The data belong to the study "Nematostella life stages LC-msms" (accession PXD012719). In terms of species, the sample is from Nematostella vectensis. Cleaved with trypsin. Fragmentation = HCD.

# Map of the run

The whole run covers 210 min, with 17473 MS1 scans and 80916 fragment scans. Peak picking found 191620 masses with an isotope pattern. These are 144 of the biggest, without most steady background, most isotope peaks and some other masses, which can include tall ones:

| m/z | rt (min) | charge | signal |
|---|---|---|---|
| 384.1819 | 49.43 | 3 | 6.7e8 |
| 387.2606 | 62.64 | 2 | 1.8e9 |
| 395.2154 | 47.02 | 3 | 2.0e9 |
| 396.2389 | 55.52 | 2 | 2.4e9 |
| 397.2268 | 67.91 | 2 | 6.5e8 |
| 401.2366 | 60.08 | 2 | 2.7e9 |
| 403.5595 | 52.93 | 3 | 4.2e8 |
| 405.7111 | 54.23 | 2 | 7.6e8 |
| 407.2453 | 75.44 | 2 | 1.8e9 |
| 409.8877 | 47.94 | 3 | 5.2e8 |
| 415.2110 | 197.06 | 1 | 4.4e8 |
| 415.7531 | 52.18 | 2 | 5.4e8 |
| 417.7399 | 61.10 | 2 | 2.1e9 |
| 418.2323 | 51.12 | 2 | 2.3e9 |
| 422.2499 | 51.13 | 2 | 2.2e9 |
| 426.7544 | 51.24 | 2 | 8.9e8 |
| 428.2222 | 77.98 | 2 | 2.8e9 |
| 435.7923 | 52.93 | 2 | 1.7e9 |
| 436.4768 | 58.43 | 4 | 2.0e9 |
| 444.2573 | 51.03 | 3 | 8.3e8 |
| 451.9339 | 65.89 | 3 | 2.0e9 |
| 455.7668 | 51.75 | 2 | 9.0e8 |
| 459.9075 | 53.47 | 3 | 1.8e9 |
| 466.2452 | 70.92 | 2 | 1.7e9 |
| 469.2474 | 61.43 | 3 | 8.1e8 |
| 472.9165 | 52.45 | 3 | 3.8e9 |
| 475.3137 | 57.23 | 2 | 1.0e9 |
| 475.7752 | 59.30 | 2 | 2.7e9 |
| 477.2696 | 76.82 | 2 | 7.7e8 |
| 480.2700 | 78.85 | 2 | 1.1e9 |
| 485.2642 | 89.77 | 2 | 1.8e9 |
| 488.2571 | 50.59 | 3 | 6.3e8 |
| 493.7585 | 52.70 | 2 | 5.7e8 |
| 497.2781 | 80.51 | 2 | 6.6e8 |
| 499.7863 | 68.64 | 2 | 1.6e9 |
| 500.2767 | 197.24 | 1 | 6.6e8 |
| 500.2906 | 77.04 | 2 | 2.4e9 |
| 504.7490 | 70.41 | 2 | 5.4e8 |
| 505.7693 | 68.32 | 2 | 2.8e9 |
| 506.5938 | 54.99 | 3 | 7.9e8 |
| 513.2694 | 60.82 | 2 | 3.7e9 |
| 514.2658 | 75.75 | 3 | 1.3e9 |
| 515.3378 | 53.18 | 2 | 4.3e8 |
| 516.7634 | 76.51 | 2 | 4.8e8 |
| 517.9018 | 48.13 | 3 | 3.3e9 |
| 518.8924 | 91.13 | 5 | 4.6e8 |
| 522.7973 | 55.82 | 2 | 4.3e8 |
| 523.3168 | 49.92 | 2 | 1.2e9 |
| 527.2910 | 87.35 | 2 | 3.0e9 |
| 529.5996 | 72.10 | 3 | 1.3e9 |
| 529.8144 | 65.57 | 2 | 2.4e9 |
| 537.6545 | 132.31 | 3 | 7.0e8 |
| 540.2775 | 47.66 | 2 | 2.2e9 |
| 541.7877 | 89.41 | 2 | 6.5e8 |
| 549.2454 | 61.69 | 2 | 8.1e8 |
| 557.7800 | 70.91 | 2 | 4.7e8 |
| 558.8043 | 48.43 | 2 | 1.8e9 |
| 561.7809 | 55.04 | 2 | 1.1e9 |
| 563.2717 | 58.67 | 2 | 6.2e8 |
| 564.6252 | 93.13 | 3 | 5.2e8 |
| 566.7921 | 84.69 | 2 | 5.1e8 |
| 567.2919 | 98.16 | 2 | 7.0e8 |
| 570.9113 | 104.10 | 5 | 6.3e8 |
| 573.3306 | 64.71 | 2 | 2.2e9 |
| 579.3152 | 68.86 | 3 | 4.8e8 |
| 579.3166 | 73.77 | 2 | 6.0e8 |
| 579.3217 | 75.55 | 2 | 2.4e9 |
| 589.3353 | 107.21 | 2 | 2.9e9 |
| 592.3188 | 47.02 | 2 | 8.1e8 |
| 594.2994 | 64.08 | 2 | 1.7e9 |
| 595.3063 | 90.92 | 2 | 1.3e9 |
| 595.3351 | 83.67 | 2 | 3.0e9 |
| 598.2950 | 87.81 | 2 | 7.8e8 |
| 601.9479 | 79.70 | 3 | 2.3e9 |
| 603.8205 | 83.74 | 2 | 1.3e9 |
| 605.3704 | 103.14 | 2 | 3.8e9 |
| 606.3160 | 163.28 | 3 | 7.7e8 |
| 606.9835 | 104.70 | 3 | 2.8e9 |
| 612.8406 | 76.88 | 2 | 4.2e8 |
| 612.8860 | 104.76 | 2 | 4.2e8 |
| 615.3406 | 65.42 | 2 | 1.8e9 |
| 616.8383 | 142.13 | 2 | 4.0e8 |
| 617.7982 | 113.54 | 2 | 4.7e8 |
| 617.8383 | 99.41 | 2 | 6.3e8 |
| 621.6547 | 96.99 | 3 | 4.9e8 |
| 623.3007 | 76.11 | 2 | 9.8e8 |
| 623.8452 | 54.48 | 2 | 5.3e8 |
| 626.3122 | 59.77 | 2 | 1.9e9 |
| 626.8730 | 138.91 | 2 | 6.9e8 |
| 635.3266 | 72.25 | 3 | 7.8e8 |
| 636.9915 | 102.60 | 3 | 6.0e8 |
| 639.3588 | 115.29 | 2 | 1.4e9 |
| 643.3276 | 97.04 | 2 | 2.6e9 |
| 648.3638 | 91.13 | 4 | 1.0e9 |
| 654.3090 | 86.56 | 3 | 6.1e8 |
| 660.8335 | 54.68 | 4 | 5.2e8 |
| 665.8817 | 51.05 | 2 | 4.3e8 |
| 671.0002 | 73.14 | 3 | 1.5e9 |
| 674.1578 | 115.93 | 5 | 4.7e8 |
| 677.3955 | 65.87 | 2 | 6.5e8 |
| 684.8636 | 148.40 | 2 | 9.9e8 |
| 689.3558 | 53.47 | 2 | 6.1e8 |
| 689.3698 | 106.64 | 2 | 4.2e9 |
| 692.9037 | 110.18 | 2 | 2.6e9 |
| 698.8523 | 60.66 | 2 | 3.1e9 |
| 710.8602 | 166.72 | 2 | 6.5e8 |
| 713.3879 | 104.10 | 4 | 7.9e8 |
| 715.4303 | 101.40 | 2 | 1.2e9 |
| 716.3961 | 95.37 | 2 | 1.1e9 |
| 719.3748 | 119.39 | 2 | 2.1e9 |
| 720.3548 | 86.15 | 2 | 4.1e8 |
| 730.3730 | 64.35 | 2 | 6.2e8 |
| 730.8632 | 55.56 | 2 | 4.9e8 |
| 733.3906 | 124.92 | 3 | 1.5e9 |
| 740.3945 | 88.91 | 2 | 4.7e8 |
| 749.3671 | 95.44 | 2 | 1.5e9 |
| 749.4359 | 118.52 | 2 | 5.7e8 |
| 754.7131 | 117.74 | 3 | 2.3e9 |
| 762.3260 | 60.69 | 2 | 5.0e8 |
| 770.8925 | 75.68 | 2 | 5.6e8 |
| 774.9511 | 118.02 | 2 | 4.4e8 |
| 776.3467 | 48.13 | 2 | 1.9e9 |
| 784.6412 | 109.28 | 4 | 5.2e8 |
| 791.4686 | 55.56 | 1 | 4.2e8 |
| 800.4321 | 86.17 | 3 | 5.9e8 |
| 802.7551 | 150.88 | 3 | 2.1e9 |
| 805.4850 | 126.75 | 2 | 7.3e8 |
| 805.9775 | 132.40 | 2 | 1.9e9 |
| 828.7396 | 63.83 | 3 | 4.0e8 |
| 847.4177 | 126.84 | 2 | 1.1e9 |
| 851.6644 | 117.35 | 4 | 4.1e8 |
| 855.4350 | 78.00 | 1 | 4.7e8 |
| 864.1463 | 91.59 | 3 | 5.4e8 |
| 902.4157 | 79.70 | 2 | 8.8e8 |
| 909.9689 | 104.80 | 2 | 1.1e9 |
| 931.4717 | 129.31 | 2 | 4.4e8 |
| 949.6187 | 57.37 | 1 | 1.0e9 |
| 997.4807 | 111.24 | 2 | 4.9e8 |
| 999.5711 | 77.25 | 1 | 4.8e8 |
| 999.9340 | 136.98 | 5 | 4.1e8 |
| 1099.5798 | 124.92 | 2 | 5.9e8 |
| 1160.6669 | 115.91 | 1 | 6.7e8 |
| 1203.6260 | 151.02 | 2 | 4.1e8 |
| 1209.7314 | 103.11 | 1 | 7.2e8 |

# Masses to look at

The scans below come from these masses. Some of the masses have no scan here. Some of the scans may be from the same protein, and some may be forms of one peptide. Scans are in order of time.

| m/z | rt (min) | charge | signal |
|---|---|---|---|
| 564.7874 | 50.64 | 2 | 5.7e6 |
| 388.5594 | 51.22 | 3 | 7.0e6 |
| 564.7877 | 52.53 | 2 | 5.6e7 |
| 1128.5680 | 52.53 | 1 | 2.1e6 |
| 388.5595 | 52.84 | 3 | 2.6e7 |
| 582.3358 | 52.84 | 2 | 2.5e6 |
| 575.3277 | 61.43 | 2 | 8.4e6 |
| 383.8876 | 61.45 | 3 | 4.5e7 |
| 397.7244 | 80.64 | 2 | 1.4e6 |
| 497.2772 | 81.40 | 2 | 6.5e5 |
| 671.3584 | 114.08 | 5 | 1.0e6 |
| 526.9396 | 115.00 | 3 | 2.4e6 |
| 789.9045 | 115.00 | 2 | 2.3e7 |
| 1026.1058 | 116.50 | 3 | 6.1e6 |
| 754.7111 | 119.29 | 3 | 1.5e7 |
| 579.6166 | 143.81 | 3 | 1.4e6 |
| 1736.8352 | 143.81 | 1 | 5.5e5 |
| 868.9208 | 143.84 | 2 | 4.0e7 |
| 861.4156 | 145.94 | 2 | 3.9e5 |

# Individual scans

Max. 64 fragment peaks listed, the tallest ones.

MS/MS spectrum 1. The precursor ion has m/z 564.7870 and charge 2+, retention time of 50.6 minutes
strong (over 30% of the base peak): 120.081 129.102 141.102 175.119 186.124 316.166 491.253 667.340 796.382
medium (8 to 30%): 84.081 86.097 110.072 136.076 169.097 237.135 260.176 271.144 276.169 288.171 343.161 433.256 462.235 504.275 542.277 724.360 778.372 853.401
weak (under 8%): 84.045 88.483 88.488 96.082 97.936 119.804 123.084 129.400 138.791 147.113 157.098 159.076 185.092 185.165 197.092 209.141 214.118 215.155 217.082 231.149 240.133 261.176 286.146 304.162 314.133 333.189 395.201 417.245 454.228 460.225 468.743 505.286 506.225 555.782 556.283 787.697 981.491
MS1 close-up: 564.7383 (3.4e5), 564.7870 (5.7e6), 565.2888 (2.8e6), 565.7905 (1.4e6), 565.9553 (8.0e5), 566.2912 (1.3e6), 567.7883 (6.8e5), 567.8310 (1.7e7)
Interpreted peaks:
796.382: y6
491.253: y7++
667.340: y5
316.166: b2-NH3
175.119: y1
120.081: immonium F
504.275: y4
86.097: immonium L/I
462.235: b3
778.372: y6-H2O
136.076: immonium Y
556.283: prec-H2O++ iso1
304.162: y2
555.782: prec-H2O++
981.491: y7
417.245: y3
84.045: immonium E-H2O
333.189: b2
Match: FK(cam)EYSIER
ID confidence: moderate, 75%
Protein: Vitellogenin (NEMVEDRAFT_v1g205229, A7S177), if the peptide is right

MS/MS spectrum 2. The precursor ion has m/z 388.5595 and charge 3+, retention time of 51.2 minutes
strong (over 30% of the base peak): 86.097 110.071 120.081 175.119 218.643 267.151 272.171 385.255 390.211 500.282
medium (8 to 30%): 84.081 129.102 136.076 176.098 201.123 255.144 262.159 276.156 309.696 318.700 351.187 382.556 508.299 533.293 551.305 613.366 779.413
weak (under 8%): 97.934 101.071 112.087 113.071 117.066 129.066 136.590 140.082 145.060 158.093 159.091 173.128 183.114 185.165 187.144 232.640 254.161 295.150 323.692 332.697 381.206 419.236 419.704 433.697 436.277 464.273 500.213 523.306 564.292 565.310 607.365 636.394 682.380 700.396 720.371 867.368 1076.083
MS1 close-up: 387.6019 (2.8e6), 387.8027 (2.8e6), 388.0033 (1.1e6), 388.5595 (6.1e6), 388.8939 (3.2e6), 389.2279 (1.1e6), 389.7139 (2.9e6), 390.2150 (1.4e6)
Interpreted peaks:
86.097: immonium L/I
267.151: b4-H2O++
272.171: y2
500.282: y4
390.211: b6++
385.255: y3
175.119: y1
110.071: immonium H
551.305: b4
276.156: b4++
176.098: b2++
255.144: y2-NH3
382.556: prec-H2O+++
351.187: b2
779.413: b6
533.293: b4-H2O
613.366: y5
201.123: internal IS
232.640: b3++
700.396: y6
464.273: b3
436.277: a3
381.206: b6-H2O++
323.692: b5-H2O++
173.128: internal IS-CO
112.087: immonium R-NH3
523.306: a4
158.093: y1-NH3
332.697: b5++
254.161: y2-H2O
136.590: y2++
183.114: internal IS-H2O
Match: (cam)-RHISLDIPR
ID confidence: very weak, 35%
Could also be: RH(cam)ISLDIPR [very weak, 35%]
Protein: Vitellogenin (NEMVEDRAFT_v1g205229, A7S177), if the peptide is right

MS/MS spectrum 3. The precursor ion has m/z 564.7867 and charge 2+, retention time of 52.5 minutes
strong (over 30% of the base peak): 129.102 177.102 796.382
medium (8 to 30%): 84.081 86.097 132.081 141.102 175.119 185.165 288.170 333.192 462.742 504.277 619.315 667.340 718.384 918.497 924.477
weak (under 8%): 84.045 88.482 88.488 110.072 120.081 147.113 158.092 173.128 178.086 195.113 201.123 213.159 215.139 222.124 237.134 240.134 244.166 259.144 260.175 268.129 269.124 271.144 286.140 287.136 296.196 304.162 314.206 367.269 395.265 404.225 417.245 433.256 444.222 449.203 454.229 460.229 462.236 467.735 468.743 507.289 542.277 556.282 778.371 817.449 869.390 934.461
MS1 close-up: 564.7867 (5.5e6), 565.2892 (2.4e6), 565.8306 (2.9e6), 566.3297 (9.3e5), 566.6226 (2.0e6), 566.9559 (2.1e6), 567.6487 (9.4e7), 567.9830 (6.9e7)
Interpreted peaks:
177.102: a1
796.382: y6
667.340: y5
175.119: y1
333.192: b2
924.477: y7
84.081: immonium K-NH3
462.742: y7++
86.097: immonium L/I
504.277: y4
462.236: b3
778.371: y6-H2O
173.128: internal SI-CO
454.229: y7-NH3++
120.081: immonium F
201.123: internal SI
287.136: y2-NH3
304.162: y2
158.092: y1-NH3
417.245: y3
444.222: b3-H2O
84.045: immonium E-H2O
Match: (cam)-FKEYSIER
ID confidence: strong, 85%
Protein: Vitellogenin (NEMVEDRAFT_v1g205229, A7S177)

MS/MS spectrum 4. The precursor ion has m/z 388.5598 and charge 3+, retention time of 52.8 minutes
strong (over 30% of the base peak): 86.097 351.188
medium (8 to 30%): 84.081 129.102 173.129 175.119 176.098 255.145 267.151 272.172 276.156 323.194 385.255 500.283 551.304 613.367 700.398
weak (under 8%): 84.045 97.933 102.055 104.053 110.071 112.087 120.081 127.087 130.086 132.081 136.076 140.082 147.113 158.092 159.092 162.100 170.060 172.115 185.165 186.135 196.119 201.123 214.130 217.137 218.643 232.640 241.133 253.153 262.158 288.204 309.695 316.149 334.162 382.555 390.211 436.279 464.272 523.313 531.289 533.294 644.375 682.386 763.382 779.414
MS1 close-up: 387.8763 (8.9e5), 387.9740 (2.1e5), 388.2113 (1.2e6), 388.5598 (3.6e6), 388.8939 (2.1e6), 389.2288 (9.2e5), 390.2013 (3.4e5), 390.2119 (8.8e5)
Interpreted peaks:
86.097: immonium L/I
351.188: b2
385.255: y3
276.156: b4++
500.283: y4
272.172: y2
267.151: b4-H2O++
700.398: y6
613.367: y5
175.119: y1
255.145: y2-NH3
551.304: b4
173.129: internal IS-CO
323.194: a2
176.098: b2++
201.123: internal IS
533.294: b4-H2O
110.071: immonium H
464.272: b3
112.087: immonium R-NH3
390.211: b6++
779.414: b6
232.640: b3++
436.279: a3
316.149: internal SLD
334.162: b2-NH3
158.092: y1-NH3
186.135: a1
214.130: b1
682.386: y6-H2O
382.555: prec-H2O+++
523.313: a4
Match: (cam)-RHISLDIPR
ID confidence: strong, 85%
Protein: Vitellogenin (NEMVEDRAFT_v1g205229, A7S177)

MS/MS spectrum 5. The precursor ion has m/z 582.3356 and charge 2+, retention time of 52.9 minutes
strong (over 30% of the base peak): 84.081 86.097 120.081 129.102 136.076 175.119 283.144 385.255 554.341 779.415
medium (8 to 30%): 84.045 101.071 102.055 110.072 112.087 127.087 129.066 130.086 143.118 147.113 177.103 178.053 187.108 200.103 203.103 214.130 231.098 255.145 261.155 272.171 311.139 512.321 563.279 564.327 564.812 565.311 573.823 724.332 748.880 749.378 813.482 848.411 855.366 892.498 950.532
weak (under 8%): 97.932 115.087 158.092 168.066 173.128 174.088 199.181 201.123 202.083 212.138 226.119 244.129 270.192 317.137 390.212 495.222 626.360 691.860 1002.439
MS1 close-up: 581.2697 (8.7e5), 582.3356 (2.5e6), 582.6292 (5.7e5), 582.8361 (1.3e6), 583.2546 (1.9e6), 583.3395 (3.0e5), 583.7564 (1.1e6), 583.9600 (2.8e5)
The same neutral mass as scan 4, in a different charge state and at about the same time. Recurring here: that scan's b1, b6, b6++, y1, y2 and y3.
Interpreted peaks:
385.255: y3
779.415: b6
86.097: immonium L/I
175.119: y1
255.145: y2-NH3
272.171: y2
110.072: immonium H
892.498: b7
112.087: immonium R-NH3
950.532: y8
214.130: b1
573.823: prec-NH3++
813.482: y7
390.212: b6++
158.092: y1-NH3
Match: (cam)-RHISLDIPR
ID confidence: weak, 60%
Could also be: RH(cam)ISLDIPR [very weak, 10%]
Protein: Vitellogenin (NEMVEDRAFT_v1g205229, A7S177), if the peptide is right

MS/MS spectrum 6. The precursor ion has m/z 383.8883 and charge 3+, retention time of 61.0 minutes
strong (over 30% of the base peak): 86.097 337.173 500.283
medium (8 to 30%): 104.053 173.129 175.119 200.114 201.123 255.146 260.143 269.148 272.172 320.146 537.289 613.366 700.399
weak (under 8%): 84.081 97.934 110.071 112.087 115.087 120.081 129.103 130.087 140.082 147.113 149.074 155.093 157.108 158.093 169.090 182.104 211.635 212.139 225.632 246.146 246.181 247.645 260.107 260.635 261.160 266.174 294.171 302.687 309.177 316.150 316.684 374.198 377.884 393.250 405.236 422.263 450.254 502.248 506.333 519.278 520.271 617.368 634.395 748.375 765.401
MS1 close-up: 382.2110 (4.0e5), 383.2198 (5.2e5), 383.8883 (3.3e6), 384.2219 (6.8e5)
Against scan 4, this peptide measures about 14.01 Da lighter. Recurring here: scan 4's y1, y2, y4, y5 and y6. Shifted by that mass, divided by the ion's charge: scan 4's b1 to 200.114, b2 to 337.173, b2++ to 169.090, b3 to 450.254, b3++ to 225.632.
Interpreted peaks:
86.097: immonium L/I
337.173: b2
500.283: y4
272.172: y2
269.148: b4++
255.146: y2-NH3
320.146: b2-NH3
700.399: y6
175.119: y1
260.143: b4-H2O++
613.366: y5
200.114: b1
173.129: internal IS-CO
537.289: b4
201.123: internal IS
225.632: b3++
169.090: b2++
519.278: b4-H2O
309.177: a2
260.635: b4-NH3++
765.401: b6
450.254: b3
110.071: immonium H
316.150: internal SLD
157.108: y1-H2O
158.093: y1-NH3
374.198: b6-H2O++
112.087: immonium R-NH3
422.263: a3
316.684: b5-H2O++
748.375: b6-NH3
377.884: prec-H2O+++
Match: (carb)-RHISLDIPR
ID confidence: strong, 90%
Protein: Vitellogenin (NEMVEDRAFT_v1g205229, A7S177)

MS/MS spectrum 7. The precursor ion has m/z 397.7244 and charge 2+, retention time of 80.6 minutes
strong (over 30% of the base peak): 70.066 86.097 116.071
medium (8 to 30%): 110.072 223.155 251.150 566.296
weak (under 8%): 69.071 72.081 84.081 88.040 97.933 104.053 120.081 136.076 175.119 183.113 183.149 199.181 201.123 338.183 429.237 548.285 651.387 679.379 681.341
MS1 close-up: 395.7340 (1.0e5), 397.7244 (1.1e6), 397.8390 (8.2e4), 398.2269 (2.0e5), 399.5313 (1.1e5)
Interpreted peaks:
116.071: y1
86.097: immonium L/I
70.066: immonium P
566.296: b5
251.150: b2
110.072: immonium H
223.155: a2
201.123: internal IS
338.183: b3
88.040: immonium D
548.285: b5-H2O
429.237: internal ISLD
679.379: b6
651.387: a6
183.113: internal IS-H2O
Match: HISLDIP
ID confidence: strong, 90%
Protein: Vitellogenin (NEMVEDRAFT_v1g205229, A7S177)

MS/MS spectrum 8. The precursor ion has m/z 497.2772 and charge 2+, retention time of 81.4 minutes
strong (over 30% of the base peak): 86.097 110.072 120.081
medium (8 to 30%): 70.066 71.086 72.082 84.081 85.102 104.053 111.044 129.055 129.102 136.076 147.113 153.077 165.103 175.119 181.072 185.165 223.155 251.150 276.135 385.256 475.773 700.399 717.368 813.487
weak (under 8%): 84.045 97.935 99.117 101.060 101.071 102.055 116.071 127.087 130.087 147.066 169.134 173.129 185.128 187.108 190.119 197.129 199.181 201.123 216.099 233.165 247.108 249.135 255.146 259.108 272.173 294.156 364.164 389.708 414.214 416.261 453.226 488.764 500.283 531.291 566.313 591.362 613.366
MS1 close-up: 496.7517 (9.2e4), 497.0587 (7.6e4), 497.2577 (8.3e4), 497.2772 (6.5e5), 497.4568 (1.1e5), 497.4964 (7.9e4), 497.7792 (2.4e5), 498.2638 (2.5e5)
Relative to scan 6, the neutral mass is about 156.10 Da lighter. The peaks in common include that scan's y1, y2, y4, y5 and y6. Shifted by that mass: that scan's b2 to 181.072 (b1 here), b3 to 294.156 (b2 here).
Interpreted peaks:
86.097: immonium L/I
110.072: immonium H
181.072: b1
700.399: y6
70.066: immonium P
153.077: a1
385.256: y3
175.119: y1
813.487: y7
613.366: y5
272.173: y2
488.764: prec-NH3++
294.156: b2
500.283: y4
255.146: y2-NH3
Match: (carb)-HISLDIPR
ID confidence: strong, 90%
Protein: Vitellogenin (NEMVEDRAFT_v1g205229, A7S177)

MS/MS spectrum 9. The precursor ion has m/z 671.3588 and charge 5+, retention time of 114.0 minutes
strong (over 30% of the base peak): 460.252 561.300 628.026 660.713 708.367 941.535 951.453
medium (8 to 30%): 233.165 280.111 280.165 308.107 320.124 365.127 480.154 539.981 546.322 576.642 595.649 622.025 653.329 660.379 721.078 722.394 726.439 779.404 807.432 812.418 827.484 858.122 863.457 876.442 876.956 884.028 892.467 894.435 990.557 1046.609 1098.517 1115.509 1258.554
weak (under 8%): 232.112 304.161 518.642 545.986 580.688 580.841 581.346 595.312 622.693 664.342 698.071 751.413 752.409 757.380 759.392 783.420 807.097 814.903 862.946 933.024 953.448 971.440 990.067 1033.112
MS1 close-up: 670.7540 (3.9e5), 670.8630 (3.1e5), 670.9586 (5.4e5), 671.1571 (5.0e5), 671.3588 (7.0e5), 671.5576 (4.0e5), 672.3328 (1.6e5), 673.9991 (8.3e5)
Interpreted peaks:
941.535: b16++
628.026: b16+++
708.367: y6
561.300: y5
660.713: b17+++ iso1
951.453: y9
460.252: y4
779.404: y7
722.394: b6
660.379: b17+++
1098.517: y10
1046.609: b18++
894.435: y8
884.028: b15++
480.154: internal C(cam)FGD
280.111: internal C(cam)F-CO
827.484: b14++
320.124: internal FGD
1258.554: y11
726.439: b12++
365.127: internal C(cam)FG
308.107: internal C(cam)F
933.024: b16-NH3++
698.071: b18+++
990.067: b17++
751.413: b19+++
304.161: y2
Match: RHISLDIPRLHLTTIDPIC(cam)FGDAFTGVER picked at isotope +3
ID confidence: very strong, 99%
Protein: Vitellogenin (NEMVEDRAFT_v1g205229, A7S177)

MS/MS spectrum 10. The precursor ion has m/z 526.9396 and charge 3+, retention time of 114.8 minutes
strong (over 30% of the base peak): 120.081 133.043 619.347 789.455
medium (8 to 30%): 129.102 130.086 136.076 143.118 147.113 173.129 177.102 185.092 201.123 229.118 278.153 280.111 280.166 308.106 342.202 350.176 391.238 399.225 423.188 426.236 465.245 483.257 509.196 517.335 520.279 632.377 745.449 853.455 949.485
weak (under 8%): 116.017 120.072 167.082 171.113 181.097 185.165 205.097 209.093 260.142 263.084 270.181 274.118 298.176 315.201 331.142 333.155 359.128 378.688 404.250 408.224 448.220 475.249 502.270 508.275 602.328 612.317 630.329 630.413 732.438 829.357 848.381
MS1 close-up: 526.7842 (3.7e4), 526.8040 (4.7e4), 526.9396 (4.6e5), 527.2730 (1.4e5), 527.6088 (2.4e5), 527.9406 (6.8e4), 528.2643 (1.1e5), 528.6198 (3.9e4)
Interpreted peaks:
120.081: immonium F
619.347: y5
133.043: immonium C(cam)
789.455: y7
280.111: internal FC(cam)-CO
147.113: y1
278.153: y2
483.257: b5
173.129: internal SI-CO
177.102: internal GF-CO
391.238: y3
426.236: b4
229.118: internal VE
129.102: y1-H2O
949.485: y8
143.118: internal GI-CO
130.086: y1-NH3
520.279: y4
201.123: internal SI
280.166: b3-H2O
342.202: internal IVE
185.092: b2
308.106: internal FC(cam)
465.245: b5-H2O
399.225: internal GIVE
205.097: internal GF
167.082: b2-H2O
502.270: y4-H2O
298.176: b3
602.328: y5-NH3
630.329: b6
331.142: internal C(cam)GI
408.224: b4-H2O
732.438: y6
270.181: a3
260.142: y2-H2O
171.113: internal GI
333.155: internal QGF
475.249: y8++
612.317: b6-H2O
Match: PSIQGFC(cam)GIVEIMK
ID confidence: very strong, 99%
Protein: Vitellogenin (NEMVEDRAFT_v1g205229, A7S177)

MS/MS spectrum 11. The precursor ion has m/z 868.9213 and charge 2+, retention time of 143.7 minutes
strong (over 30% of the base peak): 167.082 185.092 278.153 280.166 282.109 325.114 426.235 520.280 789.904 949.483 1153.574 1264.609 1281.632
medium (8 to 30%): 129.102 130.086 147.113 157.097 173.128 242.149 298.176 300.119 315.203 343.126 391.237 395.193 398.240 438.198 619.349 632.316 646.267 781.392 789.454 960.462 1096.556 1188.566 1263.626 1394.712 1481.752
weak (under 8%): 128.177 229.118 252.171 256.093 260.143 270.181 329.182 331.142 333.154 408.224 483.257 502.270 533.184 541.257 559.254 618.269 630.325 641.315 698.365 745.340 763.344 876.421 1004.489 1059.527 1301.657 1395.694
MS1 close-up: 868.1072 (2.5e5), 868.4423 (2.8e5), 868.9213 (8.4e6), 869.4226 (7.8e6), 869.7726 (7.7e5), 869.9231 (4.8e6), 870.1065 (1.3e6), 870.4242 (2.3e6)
Relative to scan 10, this peptide measures about 158.03 Da heavier. The peaks in common include that scan's y1, y2, y3, y4, y5, y7 and y8. Moved by the same mass: scan 10's b2 to 343.126 (b3 here).
Interpreted peaks:
1153.574: y10
789.904: y14++
325.114: b3-H2O
426.235: internal PSIQ
1281.632: y11
185.092: internal PS
278.153: y2
1264.609: y11-NH3
167.082: internal PS-H2O
280.166: internal PSI-H2O
949.483: y8
520.280: y4
619.349: y5
789.454: y7
147.113: y1
438.198: b4-H2O
391.237: y3
298.176: internal PSI
1096.556: y9
343.126: b3
157.097: internal PS-CO
129.102: y1-H2O
781.392: y14-NH3++
1394.712: y12
130.086: y1-NH3
632.316: y11-H2O++
1481.752: y13
242.149: internal IQ
1263.626: y11-H2O
270.181: internal GIV
483.257: internal PSIQG
256.093: b2
641.315: y11++
502.270: y4-H2O
630.325: internal PSIQGF
229.118: internal VE
329.182: internal SIQ
331.142: internal C(cam)GI
333.154: internal QGF
260.143: y2-H2O
Match: (carb)-DPSIQGFC(cam)GIVEIMK
ID confidence: strong, 85%
Protein: Vitellogenin (NEMVEDRAFT_v1g205229, A7S177)

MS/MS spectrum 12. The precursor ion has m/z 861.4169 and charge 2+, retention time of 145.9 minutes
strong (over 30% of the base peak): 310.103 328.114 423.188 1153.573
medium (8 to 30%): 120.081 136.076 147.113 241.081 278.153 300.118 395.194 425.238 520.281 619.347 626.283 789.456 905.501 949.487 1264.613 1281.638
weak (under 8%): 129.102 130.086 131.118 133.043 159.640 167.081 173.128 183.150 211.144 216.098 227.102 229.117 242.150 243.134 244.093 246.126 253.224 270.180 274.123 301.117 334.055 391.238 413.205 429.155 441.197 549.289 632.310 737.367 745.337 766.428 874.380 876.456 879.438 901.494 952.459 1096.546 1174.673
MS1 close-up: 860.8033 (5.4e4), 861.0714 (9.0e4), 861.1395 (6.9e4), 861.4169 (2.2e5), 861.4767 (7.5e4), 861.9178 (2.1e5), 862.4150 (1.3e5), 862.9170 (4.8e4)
Compared with scan 11, this peptide measures about 15.01 Da lighter. The peaks in common include that scan's y3, y4, y5, y7, y8, y9, y10 and y11. Shifted by that mass: scan 11's b2 to 241.081, b3 to 328.114.
Interpreted peaks:
310.103: b3-H2O
1153.573: y10
423.188: b4-H2O
328.114: b3
1281.638: y11
1264.613: y11-NH3
120.081: immonium F
147.113: y1
949.487: y8
619.347: y5
789.456: y7
520.281: y4
278.153: y2
300.118: a3
241.081: b2
626.283: b6
129.102: y1-H2O
441.197: b4
130.086: y1-NH3
391.238: y3
242.150: internal IQ
229.117: internal VE
632.310: y11-H2O++
1096.546: y9
243.134: internal EI
413.205: a4
270.180: internal GIV
133.043: immonium C(cam)
Match: (fo)-DPSIQGFC(cam)GIVEIMK
ID confidence: strong, 90%
Protein: Vitellogenin (NEMVEDRAFT_v1g205229, A7S177)

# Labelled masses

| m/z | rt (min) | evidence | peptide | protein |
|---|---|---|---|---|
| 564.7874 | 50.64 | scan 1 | FK(cam)EYSIER (uncertain) | Vitellogenin (A7S177), if the peptide is right |
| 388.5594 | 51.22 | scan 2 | (cam)-RHISLDIPR (only a guess) | Vitellogenin (A7S177), if the peptide is right |
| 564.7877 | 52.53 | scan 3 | (cam)-FKEYSIER | Vitellogenin (A7S177) |
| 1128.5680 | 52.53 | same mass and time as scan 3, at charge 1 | (cam)-FKEYSIER | Vitellogenin (A7S177) |
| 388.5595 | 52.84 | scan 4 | (cam)-RHISLDIPR | Vitellogenin (A7S177) |
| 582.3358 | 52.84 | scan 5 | (cam)-RHISLDIPR (uncertain) | Vitellogenin (A7S177), if the peptide is right |
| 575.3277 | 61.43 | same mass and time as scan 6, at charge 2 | (carb)-RHISLDIPR | Vitellogenin (A7S177) |
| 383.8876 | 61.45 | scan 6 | (carb)-RHISLDIPR | Vitellogenin (A7S177) |
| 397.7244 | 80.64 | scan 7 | HISLDIP | Vitellogenin (A7S177) |
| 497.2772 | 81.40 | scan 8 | (carb)-HISLDIPR | Vitellogenin (A7S177) |
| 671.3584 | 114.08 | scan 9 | RHISLDIPRLHLTTIDPIC(cam)FGDAFTGVER picked at isotope +3 | Vitellogenin (A7S177) |
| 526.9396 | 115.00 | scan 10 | PSIQGFC(cam)GIVEIMK | Vitellogenin (A7S177) |
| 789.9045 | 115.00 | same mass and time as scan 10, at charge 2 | PSIQGFC(cam)GIVEIMK | Vitellogenin (A7S177) |
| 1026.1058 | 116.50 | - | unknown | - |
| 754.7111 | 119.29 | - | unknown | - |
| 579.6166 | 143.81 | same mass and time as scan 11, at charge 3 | (carb)-DPSIQGFC(cam)GIVEIMK | Vitellogenin (A7S177) |
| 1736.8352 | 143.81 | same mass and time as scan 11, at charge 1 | (carb)-DPSIQGFC(cam)GIVEIMK | Vitellogenin (A7S177) |
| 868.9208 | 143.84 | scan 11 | (carb)-DPSIQGFC(cam)GIVEIMK | Vitellogenin (A7S177) |
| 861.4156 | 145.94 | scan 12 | (fo)-DPSIQGFC(cam)GIVEIMK | Vitellogenin (A7S177) |

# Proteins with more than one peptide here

- Scans 3, 4, 6, 7, 8, 9, 10, 11 and 12: 7 peptides of Vitellogenin (NEMVEDRAFT_v1g205229, A7S177). These scans cover residues 1027-1078 of its 1488 residues. Scans 1, 2 and 5 may belong here too.